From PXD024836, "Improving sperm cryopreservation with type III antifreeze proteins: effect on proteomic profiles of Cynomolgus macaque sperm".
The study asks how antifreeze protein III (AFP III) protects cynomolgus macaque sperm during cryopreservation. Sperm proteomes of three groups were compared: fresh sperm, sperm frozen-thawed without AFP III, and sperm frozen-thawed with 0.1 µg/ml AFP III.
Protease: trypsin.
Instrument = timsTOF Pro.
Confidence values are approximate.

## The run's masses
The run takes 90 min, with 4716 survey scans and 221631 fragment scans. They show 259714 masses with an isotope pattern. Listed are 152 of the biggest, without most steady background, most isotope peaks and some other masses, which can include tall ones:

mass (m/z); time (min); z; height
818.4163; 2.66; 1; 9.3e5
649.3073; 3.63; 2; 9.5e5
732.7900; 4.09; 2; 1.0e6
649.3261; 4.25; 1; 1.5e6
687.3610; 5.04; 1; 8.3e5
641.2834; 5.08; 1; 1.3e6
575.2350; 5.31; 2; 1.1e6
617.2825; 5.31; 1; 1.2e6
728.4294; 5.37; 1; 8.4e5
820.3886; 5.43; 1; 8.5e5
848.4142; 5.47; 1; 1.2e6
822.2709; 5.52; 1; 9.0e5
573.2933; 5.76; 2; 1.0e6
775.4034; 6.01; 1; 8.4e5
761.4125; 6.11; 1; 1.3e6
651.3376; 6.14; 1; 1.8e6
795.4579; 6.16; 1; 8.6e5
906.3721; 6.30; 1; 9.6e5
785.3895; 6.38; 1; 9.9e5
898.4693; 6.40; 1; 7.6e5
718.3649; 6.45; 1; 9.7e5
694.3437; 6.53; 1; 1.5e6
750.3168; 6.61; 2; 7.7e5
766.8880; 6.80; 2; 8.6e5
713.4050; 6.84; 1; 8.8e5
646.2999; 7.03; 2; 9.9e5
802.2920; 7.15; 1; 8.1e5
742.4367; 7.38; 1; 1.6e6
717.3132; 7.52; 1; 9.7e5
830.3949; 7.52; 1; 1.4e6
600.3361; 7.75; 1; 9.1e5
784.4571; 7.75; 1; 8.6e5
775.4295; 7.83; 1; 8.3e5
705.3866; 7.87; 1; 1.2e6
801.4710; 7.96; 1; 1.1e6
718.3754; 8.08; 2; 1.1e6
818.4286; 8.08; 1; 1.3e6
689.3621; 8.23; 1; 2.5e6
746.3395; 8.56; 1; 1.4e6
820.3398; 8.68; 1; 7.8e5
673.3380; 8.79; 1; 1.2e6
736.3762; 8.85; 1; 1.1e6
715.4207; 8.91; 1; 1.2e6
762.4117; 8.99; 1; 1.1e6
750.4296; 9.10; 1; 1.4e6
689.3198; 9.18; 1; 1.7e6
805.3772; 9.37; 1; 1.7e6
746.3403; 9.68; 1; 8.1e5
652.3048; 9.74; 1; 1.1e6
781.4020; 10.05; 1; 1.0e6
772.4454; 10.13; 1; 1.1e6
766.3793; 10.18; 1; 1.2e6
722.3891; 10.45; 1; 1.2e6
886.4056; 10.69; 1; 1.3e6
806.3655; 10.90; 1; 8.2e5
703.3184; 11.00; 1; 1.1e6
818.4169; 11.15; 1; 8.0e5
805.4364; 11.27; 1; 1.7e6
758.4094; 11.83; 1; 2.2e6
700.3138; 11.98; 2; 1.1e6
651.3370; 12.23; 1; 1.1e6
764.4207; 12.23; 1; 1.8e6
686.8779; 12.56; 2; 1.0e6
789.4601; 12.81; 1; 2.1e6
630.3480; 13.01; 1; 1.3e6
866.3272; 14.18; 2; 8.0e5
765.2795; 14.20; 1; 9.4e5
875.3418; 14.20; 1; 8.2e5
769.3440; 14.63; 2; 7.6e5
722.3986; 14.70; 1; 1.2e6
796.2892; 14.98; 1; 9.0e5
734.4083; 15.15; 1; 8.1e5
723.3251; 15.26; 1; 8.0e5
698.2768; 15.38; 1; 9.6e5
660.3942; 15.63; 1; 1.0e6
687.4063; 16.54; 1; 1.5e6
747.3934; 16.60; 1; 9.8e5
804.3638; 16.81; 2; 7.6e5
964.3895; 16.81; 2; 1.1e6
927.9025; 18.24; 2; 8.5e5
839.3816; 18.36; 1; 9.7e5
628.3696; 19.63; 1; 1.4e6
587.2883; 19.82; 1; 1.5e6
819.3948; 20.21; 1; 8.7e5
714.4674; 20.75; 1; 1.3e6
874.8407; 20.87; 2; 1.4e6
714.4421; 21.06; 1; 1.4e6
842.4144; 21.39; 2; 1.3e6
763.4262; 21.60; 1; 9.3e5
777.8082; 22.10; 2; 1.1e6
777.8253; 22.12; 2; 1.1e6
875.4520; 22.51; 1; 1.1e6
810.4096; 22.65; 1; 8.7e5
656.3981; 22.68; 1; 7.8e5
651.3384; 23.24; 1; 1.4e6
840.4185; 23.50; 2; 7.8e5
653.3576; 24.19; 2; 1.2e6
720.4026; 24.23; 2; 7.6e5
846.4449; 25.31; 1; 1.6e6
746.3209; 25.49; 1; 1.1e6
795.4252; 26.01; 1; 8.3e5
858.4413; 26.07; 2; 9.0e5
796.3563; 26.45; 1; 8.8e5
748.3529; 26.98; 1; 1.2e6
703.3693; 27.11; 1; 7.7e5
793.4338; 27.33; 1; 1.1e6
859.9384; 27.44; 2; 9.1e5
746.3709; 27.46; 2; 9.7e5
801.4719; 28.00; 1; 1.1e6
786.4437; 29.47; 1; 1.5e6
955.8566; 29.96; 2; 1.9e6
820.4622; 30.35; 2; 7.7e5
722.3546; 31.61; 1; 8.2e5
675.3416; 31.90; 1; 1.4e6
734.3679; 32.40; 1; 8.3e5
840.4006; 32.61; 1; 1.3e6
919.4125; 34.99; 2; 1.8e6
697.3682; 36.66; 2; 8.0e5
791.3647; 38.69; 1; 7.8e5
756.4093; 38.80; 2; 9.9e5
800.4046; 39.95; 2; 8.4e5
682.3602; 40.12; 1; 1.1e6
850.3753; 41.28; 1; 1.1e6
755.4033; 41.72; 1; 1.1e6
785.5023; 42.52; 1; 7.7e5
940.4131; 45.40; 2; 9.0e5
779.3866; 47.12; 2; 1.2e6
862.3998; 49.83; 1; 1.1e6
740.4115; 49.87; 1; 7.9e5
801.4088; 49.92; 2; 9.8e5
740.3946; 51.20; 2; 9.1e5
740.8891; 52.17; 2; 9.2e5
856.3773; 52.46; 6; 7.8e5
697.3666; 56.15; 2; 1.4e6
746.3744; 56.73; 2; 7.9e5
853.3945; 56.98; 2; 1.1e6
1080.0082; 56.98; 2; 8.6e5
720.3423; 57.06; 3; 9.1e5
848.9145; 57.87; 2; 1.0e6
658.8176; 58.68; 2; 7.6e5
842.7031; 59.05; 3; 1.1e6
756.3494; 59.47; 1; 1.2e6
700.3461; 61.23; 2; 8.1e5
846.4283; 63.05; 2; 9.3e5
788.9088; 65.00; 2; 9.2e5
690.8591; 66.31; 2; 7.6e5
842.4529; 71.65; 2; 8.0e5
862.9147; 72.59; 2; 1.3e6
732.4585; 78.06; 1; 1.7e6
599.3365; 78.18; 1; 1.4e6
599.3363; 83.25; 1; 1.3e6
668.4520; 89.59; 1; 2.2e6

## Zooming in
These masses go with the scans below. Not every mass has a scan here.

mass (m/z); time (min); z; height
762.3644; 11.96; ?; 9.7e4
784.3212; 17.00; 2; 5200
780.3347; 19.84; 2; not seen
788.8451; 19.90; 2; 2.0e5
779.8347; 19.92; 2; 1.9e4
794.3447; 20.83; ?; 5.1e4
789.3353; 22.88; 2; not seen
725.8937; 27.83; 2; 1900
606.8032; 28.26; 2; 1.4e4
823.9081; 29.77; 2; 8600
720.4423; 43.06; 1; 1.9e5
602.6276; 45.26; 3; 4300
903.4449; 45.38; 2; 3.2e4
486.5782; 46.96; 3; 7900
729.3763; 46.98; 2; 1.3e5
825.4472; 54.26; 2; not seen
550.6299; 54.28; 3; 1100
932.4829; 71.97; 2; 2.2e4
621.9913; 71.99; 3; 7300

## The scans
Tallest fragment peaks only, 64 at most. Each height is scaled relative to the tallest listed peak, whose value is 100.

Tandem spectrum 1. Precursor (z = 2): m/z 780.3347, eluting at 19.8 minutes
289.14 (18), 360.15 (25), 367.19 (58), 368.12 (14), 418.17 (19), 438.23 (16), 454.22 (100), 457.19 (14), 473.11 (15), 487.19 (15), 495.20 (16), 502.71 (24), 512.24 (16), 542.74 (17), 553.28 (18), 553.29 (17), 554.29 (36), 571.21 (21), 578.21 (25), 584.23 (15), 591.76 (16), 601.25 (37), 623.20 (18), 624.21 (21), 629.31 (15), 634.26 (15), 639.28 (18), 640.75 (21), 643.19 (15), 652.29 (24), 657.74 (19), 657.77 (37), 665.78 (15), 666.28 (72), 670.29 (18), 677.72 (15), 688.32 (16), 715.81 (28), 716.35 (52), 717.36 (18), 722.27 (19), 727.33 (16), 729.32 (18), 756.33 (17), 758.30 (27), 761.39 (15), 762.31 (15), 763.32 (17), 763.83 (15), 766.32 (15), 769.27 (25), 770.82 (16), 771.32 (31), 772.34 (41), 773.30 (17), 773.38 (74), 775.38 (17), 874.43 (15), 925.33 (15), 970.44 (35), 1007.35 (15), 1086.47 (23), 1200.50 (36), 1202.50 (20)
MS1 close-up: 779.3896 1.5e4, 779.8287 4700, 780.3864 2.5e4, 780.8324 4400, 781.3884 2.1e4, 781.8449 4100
Fragment assignments:
- y3 +GYK, 367.19
- y4 +S, 454.22
- y5 +V, 553.29
- y6 +Y, 716.35
- y7 +G, 773.38
- y8 +T, 874.43
- y10 +DN[-17.0265], 1086.47
- y11 +N, 1200.50
- y12^2 +M, 666.28
- y13^2 +V, 715.81
- b3 +EVM, 360.15
- b9, 1007.35
- y11-H2O^2, 591.76
- y12-NH3^2, 657.77
- b5-H2O, 571.21
- b7-H2O, 769.27
- precursor-H2O^2, 771.32
Peptide matches:
* EVMNDN[-17.0265]TGYVSGYK - likely, 70%

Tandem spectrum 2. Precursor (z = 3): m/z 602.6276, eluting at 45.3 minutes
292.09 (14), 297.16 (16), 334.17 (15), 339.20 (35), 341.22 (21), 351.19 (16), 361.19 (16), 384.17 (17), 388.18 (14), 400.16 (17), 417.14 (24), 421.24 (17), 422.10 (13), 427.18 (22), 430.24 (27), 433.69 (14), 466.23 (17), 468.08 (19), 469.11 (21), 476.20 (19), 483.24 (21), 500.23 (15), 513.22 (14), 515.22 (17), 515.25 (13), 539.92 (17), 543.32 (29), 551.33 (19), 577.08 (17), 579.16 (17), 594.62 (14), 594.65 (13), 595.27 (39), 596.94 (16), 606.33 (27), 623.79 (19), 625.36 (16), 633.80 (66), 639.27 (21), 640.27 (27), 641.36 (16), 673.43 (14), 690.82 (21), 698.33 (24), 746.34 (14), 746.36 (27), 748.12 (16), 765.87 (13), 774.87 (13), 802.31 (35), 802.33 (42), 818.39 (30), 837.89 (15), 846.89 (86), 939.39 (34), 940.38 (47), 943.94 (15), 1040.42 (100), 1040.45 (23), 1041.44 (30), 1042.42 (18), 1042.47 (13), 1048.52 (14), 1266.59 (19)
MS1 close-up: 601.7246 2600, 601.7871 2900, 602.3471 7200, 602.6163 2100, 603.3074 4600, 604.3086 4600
Fragment assignments:
- y3 +DAR, 361.19
- y4 +D, 476.20
- y5 +Y, 639.27
- y6 +Y, 802.33
- y7 +H, 939.39
- y8 +T, 1040.45
- y10 +LL, 1266.59
- y10^2, 633.80
- y12^2 +PQ, 746.36
- y13^2 +G, 774.87
- y14^2 +S, 818.39
- y15^2 +G, 846.89
- y13-H2O^2, 765.87
- y15-H2O^2, 837.89
- b4-H2O, 297.16
- int(PQL), 339.20
Peptide matches:
* IGSGPQLLTHYYDDAR - confident, 99%

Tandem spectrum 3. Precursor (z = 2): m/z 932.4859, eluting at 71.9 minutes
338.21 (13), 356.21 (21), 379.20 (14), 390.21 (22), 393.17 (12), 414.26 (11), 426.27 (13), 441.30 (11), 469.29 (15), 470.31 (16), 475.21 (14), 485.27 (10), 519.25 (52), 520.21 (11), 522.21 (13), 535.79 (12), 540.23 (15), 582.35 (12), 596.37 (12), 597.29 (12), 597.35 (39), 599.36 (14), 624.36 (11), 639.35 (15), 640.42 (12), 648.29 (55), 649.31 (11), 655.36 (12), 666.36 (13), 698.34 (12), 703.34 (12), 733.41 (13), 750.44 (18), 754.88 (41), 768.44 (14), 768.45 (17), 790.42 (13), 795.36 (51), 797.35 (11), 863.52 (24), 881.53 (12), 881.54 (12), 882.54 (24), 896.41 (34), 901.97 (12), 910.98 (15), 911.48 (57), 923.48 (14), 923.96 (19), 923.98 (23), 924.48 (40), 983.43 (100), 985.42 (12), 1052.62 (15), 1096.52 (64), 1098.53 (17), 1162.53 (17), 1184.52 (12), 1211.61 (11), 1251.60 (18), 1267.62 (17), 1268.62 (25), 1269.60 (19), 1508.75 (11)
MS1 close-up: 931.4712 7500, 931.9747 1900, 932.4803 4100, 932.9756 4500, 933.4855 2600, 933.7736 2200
Fragment assignments:
- y3 +TNR, 390.21
- y4 +E, 519.25
- y5 +E, 648.29
- y6 +F, 795.36
- y7 +T, 896.41
- y8 +S, 983.43
- y9 +L, 1096.52
- y10 +K[+43.0058], 1267.62
- y11^2 +Q, 698.34
- y12 +L, 1508.75
- y12^2, 754.88
- b3 +ELL, 356.21
- b4 +L, 469.29
- b5 +Q, 597.35
- b6 +K[+43.0058], 768.45
- b7 +L, 881.54
- b3-H2O, 338.21
- b6-H2O, 750.44
- b7-H2O, 863.52
- precursor-H2O^2, 923.48
- precursor-NH3^2, 923.98
- precursor-NH3^2+i, 924.48
- y10+i, 1268.62
Peptide matches:
* ELLLQK[+43.0058]LSTFEETNR - probable, 90%

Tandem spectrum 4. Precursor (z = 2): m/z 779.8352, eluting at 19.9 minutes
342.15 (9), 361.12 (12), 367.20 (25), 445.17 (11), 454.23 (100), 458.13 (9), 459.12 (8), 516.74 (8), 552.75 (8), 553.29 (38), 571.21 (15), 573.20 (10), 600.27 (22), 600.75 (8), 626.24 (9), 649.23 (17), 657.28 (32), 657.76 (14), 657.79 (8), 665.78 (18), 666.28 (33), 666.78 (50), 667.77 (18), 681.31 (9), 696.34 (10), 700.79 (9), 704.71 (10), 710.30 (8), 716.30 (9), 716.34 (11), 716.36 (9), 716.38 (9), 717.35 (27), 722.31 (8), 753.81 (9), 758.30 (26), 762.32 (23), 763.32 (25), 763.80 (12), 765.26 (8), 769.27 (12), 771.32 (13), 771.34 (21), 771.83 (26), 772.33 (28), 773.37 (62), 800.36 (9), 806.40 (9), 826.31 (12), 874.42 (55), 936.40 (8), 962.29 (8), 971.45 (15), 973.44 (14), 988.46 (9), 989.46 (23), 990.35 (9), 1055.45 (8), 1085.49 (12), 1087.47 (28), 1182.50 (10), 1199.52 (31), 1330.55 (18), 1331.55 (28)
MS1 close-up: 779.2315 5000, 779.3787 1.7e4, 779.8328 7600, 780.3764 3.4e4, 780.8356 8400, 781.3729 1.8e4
Fragment assignments:
- y3 +GYK, 367.20
- y4 +S, 454.23
- y5 +V, 553.29
- y6 +Y, 716.36
- y7 +G, 773.37
- y8 +T, 874.42
- y9 +N, 988.46
- y10 +D[-18.0106], 1085.49
- y11 +N, 1199.52
- y11^2, 600.27
- y12 +M, 1330.55
- y12^2, 665.78
- b5, 571.21
- y9-NH3, 971.45
- y11-NH3, 1182.50
- y12-NH3^2, 657.28
- b3-H2O, 342.15
- b7-NH3, 769.27
- b8-NH3, 826.31
- precursor-NH3^2, 771.34
- y12+i, 1331.55
Peptide matches:
* EVMND[-18.0106]NTGYVSGYK - probable, 90%

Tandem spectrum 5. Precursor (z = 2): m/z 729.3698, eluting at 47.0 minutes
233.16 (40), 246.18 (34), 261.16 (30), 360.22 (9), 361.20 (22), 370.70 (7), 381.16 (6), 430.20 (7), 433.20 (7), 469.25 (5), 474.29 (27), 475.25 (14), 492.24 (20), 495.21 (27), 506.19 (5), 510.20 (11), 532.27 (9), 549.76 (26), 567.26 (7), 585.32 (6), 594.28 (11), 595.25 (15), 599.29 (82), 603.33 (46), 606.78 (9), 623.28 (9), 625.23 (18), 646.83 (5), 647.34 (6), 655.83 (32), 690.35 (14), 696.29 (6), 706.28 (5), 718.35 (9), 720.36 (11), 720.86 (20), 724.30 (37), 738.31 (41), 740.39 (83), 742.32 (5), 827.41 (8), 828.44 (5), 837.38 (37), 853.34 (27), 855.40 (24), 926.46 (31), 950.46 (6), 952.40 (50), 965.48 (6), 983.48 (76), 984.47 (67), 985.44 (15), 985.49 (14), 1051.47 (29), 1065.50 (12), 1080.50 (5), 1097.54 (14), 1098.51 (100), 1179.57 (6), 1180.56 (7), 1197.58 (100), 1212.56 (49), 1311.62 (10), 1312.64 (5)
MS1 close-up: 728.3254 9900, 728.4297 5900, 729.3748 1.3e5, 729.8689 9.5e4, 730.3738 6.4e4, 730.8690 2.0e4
Fragment assignments:
- y2 +VK, 246.18
- y3 +D, 361.20
- y4 +I, 474.29
- y5 +E, 603.33
- y6 +H, 740.39
- y6^2, 370.70
- y7 +W, 926.46
- y8 +G, 983.48
- y8^2, 492.24
- y9 +D, 1098.51
- y9^2, 549.76
- y10 +V, 1197.58
- y10^2, 599.29
- y11^2 +I, 655.83
- b2 +FI, 261.16
- b3 +V, 360.22
- b4 +D, 475.25
- b5 +G, 532.27
- b6 +W, 718.35
- b7 +H, 855.40
- b9 +EI, 1097.54
- b10 +D, 1212.56
- b10^2, 606.78
- b11 +V, 1311.62
- y5-H2O, 585.32
- y8-H2O, 965.48
- y9-H2O, 1080.50
- y10-H2O, 1179.57
- y10-NH3, 1180.56
- y11-H2O^2, 646.83
- a2, 233.16
- a6, 690.35
- a7, 827.41
- precursor-H2O^2, 720.36
- precursor-NH3^2, 720.86
- int(GWH), 381.16
- int(HEID), 495.21
- int(GWHE), 510.20
- y11-H2O^2+i, 647.34
Peptide matches:
* FIVDGWHEIDVK - confident, 99%

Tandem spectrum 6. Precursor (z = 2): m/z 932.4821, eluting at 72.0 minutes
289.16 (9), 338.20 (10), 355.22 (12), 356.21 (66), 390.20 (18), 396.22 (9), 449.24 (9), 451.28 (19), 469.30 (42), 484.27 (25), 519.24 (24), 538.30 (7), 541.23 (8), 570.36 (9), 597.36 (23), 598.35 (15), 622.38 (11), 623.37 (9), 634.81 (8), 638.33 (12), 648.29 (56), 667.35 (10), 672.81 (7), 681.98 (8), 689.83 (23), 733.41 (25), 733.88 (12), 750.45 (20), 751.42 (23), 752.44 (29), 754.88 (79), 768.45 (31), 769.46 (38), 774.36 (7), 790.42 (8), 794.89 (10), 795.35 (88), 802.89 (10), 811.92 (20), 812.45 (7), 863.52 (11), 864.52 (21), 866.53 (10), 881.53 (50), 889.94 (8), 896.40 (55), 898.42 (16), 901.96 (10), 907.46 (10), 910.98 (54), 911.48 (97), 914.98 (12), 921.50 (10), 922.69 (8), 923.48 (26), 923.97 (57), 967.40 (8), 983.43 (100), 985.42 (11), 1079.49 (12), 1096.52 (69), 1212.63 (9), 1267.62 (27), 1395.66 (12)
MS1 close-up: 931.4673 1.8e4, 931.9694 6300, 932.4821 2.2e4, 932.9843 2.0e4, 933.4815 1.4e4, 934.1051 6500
Same precursor as scan 3 and at about the same time. Shared peaks include that scan's y4, y5, y6, y7, y8, y9, y10 and y12^2.
Fragment assignments:
- y2 +NR, 289.16
- y3 +T, 390.20
- y4 +E, 519.24
- y5 +E, 648.29
- y6 +F, 795.35
- y7 +T, 896.40
- y8 +S, 983.43
- y9 +L, 1096.52
- y10 +K[+43.0058], 1267.62
- y11 +Q, 1395.66
- y12^2 +L, 754.88
- b3 +ELL, 356.21
- b4 +L, 469.30
- b5 +Q, 597.36
- b6 +K[+43.0058], 768.45
- b7 +L, 881.53
- y9-NH3, 1079.49
- y11-NH3^2, 689.83
- b3-H2O, 338.20
- b4-H2O, 451.28
- b6-H2O, 750.45
- b6-NH3, 751.42
- b7-H2O, 863.52
- b7-NH3, 864.52
- precursor-H2O^2, 923.48
- precursor-NH3^2, 923.97
Peptide matches:
* ELLLQK[+43.0058]LSTFEETNR - probable, 90%

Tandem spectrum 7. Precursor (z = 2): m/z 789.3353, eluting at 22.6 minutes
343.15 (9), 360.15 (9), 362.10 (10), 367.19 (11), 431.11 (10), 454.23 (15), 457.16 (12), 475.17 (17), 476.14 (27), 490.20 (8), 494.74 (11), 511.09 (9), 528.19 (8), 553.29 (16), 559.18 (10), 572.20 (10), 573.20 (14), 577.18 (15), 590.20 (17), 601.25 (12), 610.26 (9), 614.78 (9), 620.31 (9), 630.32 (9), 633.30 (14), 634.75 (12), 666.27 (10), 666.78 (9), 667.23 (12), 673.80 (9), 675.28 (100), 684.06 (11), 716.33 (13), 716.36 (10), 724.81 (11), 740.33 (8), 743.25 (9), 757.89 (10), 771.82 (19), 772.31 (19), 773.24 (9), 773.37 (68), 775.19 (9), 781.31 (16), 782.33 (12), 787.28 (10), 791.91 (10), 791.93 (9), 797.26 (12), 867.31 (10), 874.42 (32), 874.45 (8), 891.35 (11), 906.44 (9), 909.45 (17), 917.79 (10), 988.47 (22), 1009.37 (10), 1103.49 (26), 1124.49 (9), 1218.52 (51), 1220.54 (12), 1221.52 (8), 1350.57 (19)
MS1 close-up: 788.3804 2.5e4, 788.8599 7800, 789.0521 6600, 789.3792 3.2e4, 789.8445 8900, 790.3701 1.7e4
Relative to scan 4, this peptide measures about 19.00 Da heavier. The peaks in common include scan 4's y3, y4, y5, y6, y7, y8 and y9. Moved by the same mass, divided by the ion's charge: that scan's b5 to 590.20, y11 to 1218.52, y12^2 to 675.28.
Fragment assignments:
- y3 +GYK, 367.19
- y4 +S, 454.23
- y5 +V, 553.29
- y6 +Y, 716.36
- y7 +G, 773.37
- y8 +T, 874.42
- y9 +N, 988.47
- y9^2, 494.74
- y10 +D, 1103.49
- y11 +N[+0.9840], 1218.52
- y12^2 +M, 675.28
- y13^2 +V, 724.81
- b3 +EVM, 360.15
- b5 +N[+0.9840]D, 590.20
- y11-NH3^2, 601.25
- y12-H2O^2, 666.27
- b5-H2O, 572.20
- b7-H2O, 787.28
- int(MN[+0.9840]D), 362.10
- int(MN[+0.9840]DN), 476.14
Peptide matches:
* EVMN[+0.9840]DNTGYVSGYK - confident, 99%

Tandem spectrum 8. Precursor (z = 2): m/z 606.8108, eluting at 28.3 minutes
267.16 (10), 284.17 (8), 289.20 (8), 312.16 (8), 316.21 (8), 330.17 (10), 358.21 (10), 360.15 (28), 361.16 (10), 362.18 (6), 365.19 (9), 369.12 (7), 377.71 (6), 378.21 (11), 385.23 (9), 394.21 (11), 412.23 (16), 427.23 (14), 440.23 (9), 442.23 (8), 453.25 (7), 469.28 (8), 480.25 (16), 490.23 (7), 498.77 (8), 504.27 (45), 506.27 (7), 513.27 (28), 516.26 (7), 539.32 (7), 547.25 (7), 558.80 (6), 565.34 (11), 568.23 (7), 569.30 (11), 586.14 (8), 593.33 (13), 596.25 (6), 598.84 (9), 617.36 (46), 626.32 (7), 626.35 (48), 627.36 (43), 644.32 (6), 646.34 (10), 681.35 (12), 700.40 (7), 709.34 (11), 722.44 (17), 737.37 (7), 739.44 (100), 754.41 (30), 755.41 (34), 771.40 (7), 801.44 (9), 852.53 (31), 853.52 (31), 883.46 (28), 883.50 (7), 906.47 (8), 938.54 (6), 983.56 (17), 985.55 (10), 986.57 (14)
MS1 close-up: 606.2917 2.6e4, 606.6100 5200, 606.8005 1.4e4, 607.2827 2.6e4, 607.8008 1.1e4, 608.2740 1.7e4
Fragment assignments:
- y4, 504.27
- y5 +L, 617.36
- y6 +H, 754.41
- y6^2, 377.71
- y7 +E, 883.46
- y7^2, 442.23
- y8^2 +L, 498.77
- b3 +SEL, 330.17
- b5 +EH, 596.25
- b6 +L, 709.34
- b3-H2O, 312.16
- a6, 681.35
Peptide matches:
* SELEHLSELR - confident, 99%

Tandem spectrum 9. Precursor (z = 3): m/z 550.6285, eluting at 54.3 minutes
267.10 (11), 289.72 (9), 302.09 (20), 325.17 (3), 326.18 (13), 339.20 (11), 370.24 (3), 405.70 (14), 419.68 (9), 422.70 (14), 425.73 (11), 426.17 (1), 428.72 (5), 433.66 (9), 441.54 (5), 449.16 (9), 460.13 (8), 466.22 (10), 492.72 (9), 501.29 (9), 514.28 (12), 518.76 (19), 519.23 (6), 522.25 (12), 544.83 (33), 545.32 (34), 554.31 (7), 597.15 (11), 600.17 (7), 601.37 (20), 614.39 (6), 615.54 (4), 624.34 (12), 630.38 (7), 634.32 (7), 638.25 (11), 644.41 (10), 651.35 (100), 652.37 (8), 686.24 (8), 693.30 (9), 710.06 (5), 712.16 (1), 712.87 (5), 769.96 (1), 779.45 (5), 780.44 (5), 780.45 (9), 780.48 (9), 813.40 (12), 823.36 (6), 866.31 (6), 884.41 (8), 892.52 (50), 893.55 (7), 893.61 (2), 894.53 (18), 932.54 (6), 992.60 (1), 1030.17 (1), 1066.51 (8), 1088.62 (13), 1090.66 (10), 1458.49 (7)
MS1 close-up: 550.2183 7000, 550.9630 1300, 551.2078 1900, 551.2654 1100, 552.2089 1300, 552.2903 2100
Fragment assignments:
- y5, 651.35
- y6 +K, 779.45
- y7 +L, 892.52
- y9^2 +PV, 544.83
- y10^2 +L, 601.37
- b3 +DDA, 302.09
- b4 +F, 449.16
- y5-NH3, 634.32
- y9^2+i, 545.32
Peptide matches:
* DDAFLPVLKPHLER - confident, 99%

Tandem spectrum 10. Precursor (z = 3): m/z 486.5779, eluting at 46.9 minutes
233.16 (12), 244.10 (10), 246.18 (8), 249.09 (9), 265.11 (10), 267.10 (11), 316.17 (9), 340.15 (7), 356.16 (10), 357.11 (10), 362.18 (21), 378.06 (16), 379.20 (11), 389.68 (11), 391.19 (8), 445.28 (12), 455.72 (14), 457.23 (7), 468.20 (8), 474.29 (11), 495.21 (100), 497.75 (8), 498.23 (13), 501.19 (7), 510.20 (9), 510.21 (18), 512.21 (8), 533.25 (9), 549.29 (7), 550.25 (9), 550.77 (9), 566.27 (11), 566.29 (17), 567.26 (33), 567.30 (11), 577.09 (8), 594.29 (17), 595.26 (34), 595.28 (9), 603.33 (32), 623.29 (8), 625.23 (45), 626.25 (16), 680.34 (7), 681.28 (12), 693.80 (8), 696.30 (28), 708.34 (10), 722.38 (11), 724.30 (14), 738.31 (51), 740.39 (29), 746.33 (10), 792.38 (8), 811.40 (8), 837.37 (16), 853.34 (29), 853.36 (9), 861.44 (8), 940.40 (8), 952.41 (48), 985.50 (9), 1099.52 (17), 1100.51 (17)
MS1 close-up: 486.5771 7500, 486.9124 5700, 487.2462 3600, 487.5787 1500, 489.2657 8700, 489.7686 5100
The same neutral mass as scan 5, at another charge and at about the same time. Shared peaks include that scan's y2, y4, y5 and y6.
Fragment assignments:
- y2 +VK, 246.18
- y4 +ID, 474.29
- y5 +E, 603.33
- y6 +H, 740.39
- y6-H2O, 722.38
- y6-NH3^2, 362.18
- a2, 233.16
Peptide matches:
* FIVDGWHEIDVK - probable, 90%

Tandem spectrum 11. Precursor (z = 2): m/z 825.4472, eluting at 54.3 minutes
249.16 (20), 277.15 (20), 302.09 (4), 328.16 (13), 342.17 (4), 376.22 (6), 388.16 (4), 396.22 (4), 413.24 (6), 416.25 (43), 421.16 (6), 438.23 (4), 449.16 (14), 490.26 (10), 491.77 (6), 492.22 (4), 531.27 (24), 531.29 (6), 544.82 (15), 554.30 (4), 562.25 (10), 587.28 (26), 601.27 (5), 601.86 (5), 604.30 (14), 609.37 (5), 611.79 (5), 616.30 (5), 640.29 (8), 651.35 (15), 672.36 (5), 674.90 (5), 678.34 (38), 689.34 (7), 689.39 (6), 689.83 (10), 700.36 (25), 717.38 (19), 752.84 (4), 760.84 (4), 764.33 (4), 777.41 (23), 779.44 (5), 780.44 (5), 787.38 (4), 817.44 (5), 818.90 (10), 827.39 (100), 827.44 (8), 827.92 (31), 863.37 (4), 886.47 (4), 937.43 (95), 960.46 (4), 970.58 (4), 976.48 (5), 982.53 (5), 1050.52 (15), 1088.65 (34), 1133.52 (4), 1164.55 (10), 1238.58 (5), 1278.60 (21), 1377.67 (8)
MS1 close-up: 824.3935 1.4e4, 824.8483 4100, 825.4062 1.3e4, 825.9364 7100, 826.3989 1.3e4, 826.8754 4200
The same neutral mass as scan 9, at another charge and at about the same time. The peaks in common include scan 9's b3, b4, y5, y6 and y9^2.
Fragment assignments:
- y4, 554.30
- y5 +P, 651.35
- y6 +K, 779.44
- y9 +PVL, 1088.65
- y9^2, 544.82
- y11^2 +FL, 674.90
- b3 +DDA, 302.09
- b4 +F, 449.16
- b5 +L, 562.25
- b9-NH3, 982.53
- b9-NH3^2, 491.77
Peptide matches:
* DDAFLPVLKPHLER - probable, 85%

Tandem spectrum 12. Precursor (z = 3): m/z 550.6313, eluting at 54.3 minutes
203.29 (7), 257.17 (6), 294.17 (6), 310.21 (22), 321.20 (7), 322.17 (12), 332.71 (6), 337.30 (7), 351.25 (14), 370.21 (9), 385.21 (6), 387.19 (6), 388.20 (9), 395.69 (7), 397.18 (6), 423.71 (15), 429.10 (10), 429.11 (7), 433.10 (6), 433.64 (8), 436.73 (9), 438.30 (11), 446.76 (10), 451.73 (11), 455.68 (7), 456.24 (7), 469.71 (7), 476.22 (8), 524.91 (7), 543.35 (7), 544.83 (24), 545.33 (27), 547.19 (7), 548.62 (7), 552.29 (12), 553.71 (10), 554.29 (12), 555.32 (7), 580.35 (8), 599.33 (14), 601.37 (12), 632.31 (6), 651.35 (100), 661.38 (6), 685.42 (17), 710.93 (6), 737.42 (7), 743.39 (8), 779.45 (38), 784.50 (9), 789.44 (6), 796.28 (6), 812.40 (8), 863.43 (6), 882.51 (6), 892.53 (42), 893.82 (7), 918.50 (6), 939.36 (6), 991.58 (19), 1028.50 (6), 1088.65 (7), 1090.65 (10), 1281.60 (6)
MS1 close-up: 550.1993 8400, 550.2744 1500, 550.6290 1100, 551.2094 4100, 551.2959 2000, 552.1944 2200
Same neutral mass as scan 11, at another charge and at about the same time. Shared peaks include that scan's y5, y6, y9 and y9^2.
Fragment assignments:
- y4, 554.29
- y5 +P, 651.35
- y6 +K, 779.45
- y7 +L, 892.53
- y7^2, 446.76
- y8 +V, 991.58
- y9 +P, 1088.65
- y9^2, 544.83
- y10^2 +L, 601.37
- int(LPV), 310.21
- int(PVLK), 438.30
- y9^2+i, 545.33
Peptide matches:
* DDAFLPVLKPHLER - probable, 90%

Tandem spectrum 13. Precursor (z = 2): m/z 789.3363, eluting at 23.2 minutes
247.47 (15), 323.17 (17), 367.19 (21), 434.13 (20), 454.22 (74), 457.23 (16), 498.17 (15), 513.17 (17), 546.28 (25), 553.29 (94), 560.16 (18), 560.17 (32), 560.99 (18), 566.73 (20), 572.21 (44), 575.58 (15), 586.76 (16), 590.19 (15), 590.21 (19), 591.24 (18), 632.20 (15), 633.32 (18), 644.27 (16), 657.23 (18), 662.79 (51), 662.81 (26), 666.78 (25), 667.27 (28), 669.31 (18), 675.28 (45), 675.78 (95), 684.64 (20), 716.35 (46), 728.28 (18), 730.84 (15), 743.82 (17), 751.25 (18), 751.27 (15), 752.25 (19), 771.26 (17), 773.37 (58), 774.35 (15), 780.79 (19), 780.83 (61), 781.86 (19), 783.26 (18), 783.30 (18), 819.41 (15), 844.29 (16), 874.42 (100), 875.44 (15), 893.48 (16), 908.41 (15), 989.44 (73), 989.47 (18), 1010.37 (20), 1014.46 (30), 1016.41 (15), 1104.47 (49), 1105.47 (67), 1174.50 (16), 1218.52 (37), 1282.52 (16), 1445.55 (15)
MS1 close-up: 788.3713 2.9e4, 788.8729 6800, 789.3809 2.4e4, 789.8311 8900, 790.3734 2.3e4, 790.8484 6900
The same precursor as scan 7. A modification may sit on another residue here, which would move the fragments between the two sites. Shared peaks include scan 7's y3, y4, y5, y6, y7, y8, y11 and y12^2.
Fragment assignments:
- y3 +GYK, 367.19
- y4 +S, 454.22
- y5 +V, 553.29
- y6 +Y, 716.35
- y7 +G, 773.37
- y8 +T, 874.42
- y9 +N[+0.9840], 989.44
- y10 +D, 1104.47
- y11 +N, 1218.52
- y12^2 +M, 675.28
- y10+i, 1105.47
Peptide matches:
* EVMNDN[+0.9840]TGYVSGYK - confident, 99%

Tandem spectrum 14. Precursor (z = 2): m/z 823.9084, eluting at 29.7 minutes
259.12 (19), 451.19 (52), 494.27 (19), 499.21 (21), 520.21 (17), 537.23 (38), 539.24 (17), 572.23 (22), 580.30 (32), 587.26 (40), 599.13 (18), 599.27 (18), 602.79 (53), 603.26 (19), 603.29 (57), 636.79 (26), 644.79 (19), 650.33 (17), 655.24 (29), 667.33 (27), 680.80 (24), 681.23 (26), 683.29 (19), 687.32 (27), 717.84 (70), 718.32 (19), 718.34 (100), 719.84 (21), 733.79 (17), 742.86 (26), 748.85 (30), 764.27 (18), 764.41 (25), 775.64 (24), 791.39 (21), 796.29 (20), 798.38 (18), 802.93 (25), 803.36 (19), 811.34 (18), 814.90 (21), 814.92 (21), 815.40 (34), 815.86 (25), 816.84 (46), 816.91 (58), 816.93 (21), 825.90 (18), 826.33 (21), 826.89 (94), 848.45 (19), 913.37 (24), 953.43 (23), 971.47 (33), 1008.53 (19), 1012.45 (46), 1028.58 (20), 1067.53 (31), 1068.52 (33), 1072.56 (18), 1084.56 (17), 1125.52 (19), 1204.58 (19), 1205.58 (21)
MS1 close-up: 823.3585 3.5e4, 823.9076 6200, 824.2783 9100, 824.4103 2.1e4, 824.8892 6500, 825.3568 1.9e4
Fragment assignments:
- y6, 764.41
- y9 +SES, 1067.53
- y10 +H, 1204.58
- y10^2, 602.79
- y11^2 +E, 667.33
- y12^2 +T, 717.84
- b5, 580.30
- b9, 1012.45
- b10 +L, 1125.52
- b11^2 +F, 636.79
- precursor-H2O^2, 814.92
- precursor-NH3^2, 815.40
- y10^2+i, 603.29
- y12^2+i, 718.34
- y10+i, 1205.58
Peptide matches:
* LVTEHSESELFEVK - confident, 99%

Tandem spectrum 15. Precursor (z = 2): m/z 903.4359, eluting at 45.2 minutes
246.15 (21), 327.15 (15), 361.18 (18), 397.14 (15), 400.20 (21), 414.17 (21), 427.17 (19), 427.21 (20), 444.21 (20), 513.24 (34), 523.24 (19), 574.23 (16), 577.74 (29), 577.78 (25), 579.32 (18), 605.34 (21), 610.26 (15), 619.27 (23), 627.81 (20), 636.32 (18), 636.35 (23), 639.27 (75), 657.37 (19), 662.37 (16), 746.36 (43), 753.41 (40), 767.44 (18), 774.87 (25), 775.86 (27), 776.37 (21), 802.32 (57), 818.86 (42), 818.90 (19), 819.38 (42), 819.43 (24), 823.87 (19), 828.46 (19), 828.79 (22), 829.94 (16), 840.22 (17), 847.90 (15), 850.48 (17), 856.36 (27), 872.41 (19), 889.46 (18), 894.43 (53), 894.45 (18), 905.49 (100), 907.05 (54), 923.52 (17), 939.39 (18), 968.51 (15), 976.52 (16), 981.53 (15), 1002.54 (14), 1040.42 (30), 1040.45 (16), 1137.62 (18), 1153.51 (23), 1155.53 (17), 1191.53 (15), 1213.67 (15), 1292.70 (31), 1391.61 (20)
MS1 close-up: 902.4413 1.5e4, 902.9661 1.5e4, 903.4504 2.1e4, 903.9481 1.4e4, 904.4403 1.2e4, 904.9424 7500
The same neutral mass as scan 2, in a different charge state and at about the same time. Shared peaks include scan 2's y5, y6, y7, y8, y12^2 and y13^2.
Fragment assignments:
- y2 +AR, 246.15
- y3 +D, 361.18
- y5 +YD, 639.27
- y6 +Y, 802.32
- y7 +H, 939.39
- y8 +T, 1040.45
- y9 +L, 1153.51
- y12^2 +PQL, 746.36
- y13^2 +G, 774.87
- b6-NH3, 523.24
- b7-NH3, 636.32
- precursor-H2O^2, 894.43
Peptide matches:
* IGSGPQLLTHYYDDAR - confident, 99%

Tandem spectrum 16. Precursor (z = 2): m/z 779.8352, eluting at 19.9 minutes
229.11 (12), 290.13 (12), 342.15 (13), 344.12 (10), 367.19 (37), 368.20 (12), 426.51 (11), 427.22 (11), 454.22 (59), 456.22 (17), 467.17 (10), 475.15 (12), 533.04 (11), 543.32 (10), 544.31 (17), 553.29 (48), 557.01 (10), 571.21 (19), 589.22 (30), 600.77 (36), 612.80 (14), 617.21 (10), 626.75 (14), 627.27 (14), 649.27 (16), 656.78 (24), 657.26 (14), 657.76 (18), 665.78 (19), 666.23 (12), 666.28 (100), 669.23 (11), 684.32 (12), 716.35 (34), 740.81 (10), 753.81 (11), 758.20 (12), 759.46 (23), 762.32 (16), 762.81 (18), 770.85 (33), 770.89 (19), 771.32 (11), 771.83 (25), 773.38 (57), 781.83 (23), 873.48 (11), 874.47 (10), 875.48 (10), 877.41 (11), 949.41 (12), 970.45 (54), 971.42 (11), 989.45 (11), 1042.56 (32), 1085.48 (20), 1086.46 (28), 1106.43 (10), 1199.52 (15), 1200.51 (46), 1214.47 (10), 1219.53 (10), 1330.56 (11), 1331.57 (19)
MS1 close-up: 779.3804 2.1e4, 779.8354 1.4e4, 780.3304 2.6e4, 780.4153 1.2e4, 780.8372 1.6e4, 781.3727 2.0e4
Same precursor as scan 4 and at about the same time. A modification may sit on another residue here, which would move the fragments between the two sites. The peaks in common include that scan's y4, y5, y6, y7, y10, y11, y12 and y12^2.
Fragment assignments:
- y4, 454.22
- y5 +V, 553.29
- y6 +Y, 716.35
- y7 +G, 773.38
- y9 +NT[-18.0106], 970.45
- y10 +D, 1085.48
- y11 +N, 1199.52
- y12 +M, 1330.56
- y12^2, 665.78
- b2 +EV, 229.11
- b5 +MND, 589.22
- y12-H2O^2, 656.78
- b3-H2O, 342.15
- b5-H2O, 571.21
- precursor-NH3^2, 771.32
- int(MNDN), 475.15
Peptide matches:
* EVMNDNT[-18.0106]GYVSGYK - probable, 85%

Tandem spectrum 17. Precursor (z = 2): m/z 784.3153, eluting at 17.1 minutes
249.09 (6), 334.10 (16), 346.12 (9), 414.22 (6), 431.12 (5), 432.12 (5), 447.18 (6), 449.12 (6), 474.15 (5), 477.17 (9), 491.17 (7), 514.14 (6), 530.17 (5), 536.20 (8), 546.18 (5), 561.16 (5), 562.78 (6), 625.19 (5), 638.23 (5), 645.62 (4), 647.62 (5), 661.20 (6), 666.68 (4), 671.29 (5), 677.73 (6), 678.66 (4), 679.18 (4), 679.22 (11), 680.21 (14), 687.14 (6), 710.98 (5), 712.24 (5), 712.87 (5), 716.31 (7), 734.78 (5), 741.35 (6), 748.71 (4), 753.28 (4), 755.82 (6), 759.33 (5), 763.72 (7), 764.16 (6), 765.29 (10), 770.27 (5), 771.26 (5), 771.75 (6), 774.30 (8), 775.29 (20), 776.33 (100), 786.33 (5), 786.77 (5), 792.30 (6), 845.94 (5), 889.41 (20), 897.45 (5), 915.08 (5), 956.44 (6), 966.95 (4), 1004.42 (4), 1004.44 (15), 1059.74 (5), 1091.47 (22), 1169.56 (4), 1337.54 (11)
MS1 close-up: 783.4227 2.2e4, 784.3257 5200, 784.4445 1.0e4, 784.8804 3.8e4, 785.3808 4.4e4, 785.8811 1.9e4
Fragment assignments:
- y6, 776.33
- y7 +L, 889.41
- y8 +D, 1004.44
- y9 +S, 1091.47
- y11 +DM, 1337.54
- b3 +TED, 346.12
- b6 +MSD, 679.22
- b7 +L, 792.30
- b5-H2O, 546.18
- b6-H2O, 661.20
- int(DMS), 334.10
- int(MSDL), 447.18
Peptide matches:
* TEDMSDLPC[+57.0215]ESQR - confident, 99%

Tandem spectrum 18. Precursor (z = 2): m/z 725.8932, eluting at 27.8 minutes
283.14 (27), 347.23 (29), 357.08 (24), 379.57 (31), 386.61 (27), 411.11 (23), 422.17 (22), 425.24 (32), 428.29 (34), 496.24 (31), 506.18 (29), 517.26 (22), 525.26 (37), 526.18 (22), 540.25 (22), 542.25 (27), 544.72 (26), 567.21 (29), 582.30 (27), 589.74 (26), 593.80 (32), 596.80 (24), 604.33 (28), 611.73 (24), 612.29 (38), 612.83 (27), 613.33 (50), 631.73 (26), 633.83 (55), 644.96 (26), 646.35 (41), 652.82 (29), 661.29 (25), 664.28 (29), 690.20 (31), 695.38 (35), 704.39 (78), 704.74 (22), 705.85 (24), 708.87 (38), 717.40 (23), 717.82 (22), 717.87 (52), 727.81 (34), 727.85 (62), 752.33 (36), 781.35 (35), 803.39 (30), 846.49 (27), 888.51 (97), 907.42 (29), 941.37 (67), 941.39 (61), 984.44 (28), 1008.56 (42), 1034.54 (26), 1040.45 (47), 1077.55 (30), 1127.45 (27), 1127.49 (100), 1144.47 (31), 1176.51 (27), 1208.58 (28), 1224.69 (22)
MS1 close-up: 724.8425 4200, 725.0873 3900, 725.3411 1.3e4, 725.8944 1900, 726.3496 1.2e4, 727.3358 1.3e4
Fragment assignments:
- y7, 888.51
- y10^2 +SQY, 633.83
- y8-NH3, 1034.54
- b7-NH3, 803.39
Peptide matches:
* IASQYKEIQSLK[+43.0058] - unlikely, 20%
* IASQYK[+43.0058]EIQSLK - unlikely, 15%

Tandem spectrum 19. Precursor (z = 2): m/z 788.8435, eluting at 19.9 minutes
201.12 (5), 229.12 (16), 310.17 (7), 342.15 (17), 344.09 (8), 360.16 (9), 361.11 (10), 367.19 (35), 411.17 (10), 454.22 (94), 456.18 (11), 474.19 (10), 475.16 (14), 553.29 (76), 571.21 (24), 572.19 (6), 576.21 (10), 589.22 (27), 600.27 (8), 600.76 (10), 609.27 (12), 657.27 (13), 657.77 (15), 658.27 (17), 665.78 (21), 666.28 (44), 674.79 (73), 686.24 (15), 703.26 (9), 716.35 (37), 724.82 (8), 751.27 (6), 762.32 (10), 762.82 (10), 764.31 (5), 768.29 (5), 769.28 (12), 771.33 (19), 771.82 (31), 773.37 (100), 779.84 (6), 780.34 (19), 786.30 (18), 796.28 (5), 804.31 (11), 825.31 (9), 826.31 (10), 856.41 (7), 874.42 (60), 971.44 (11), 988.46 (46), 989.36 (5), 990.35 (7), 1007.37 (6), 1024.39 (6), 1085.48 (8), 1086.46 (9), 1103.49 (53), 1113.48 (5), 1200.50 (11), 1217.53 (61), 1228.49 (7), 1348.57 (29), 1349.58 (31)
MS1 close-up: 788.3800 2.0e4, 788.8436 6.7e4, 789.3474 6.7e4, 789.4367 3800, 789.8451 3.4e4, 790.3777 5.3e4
Compared with scan 7, this peptide measures about 0.98 Da lighter. Shared peaks include scan 7's y3, y4, y5, y6, y7, y8, y9 and y10. Shifted by that mass, divided by the ion's charge: scan 7's b5 to 589.22, y11 to 1217.53, y12^2 to 674.79.
Fragment assignments:
- y2 +YK, 310.17
- y3 +G, 367.19
- y4 +S, 454.22
- y5 +V, 553.29
- y6 +Y, 716.35
- y7 +G, 773.37
- y8 +T, 874.42
- y9 +N, 988.46
- y10 +D, 1103.49
- y11 +N, 1217.53
- y11^2, 609.27
- y12 +M, 1348.57
- y12^2, 674.79
- b2 +EV, 229.12
- b3 +M, 360.16
- b4 +N, 474.19
- b5 +D, 589.22
- b6 +N, 703.26
- b7 +T, 804.31
- b9 +GY, 1024.39
- y8-H2O, 856.41
- y9-NH3, 971.44
- y10-H2O, 1085.48
- y10-NH3, 1086.46
- y11-NH3, 1200.50
- y11-H2O^2, 600.27
- y11-NH3^2, 600.76
- y12-H2O^2, 665.78
- y12-NH3^2, 666.28
- b3-H2O, 342.15
- b4-H2O, 456.18
- b5-H2O, 571.21
- b5-NH3, 572.19
- b6-NH3, 686.24
- b7-H2O, 786.30
- b9-NH3, 1007.37
- precursor-H2O^2, 779.84
- int(MND), 361.11
- int(MNDN), 475.16
- y12+i, 1349.58
Peptide matches:
* EVMNDNTGYVSGYK - confident, 99%

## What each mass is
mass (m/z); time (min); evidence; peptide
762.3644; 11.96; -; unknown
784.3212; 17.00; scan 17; TEDMSDLPC[+57.0215]ESQR
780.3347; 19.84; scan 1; EVMNDN[-17.0265]TGYVSGYK (uncertain)
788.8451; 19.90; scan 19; EVMNDNTGYVSGYK
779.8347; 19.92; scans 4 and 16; EVMND[-18.0106]NTGYVSGYK
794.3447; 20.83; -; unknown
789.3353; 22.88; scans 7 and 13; EVMN[+0.9840]DNTGYVSGYK
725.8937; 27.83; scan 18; IASQYKEIQSLK[+43.0058] (only a guess)
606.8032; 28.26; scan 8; SELEHLSELR
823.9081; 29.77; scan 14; LVTEHSESELFEVK
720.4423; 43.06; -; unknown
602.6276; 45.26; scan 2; IGSGPQLLTHYYDDAR
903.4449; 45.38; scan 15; IGSGPQLLTHYYDDAR
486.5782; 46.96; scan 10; FIVDGWHEIDVK
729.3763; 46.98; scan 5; FIVDGWHEIDVK
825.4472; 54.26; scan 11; DDAFLPVLKPHLER
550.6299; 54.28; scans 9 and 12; DDAFLPVLKPHLER
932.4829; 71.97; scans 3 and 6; ELLLQK[+43.0058]LSTFEETNR
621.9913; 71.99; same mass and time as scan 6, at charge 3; ELLLQK[+43.0058]LSTFEETNR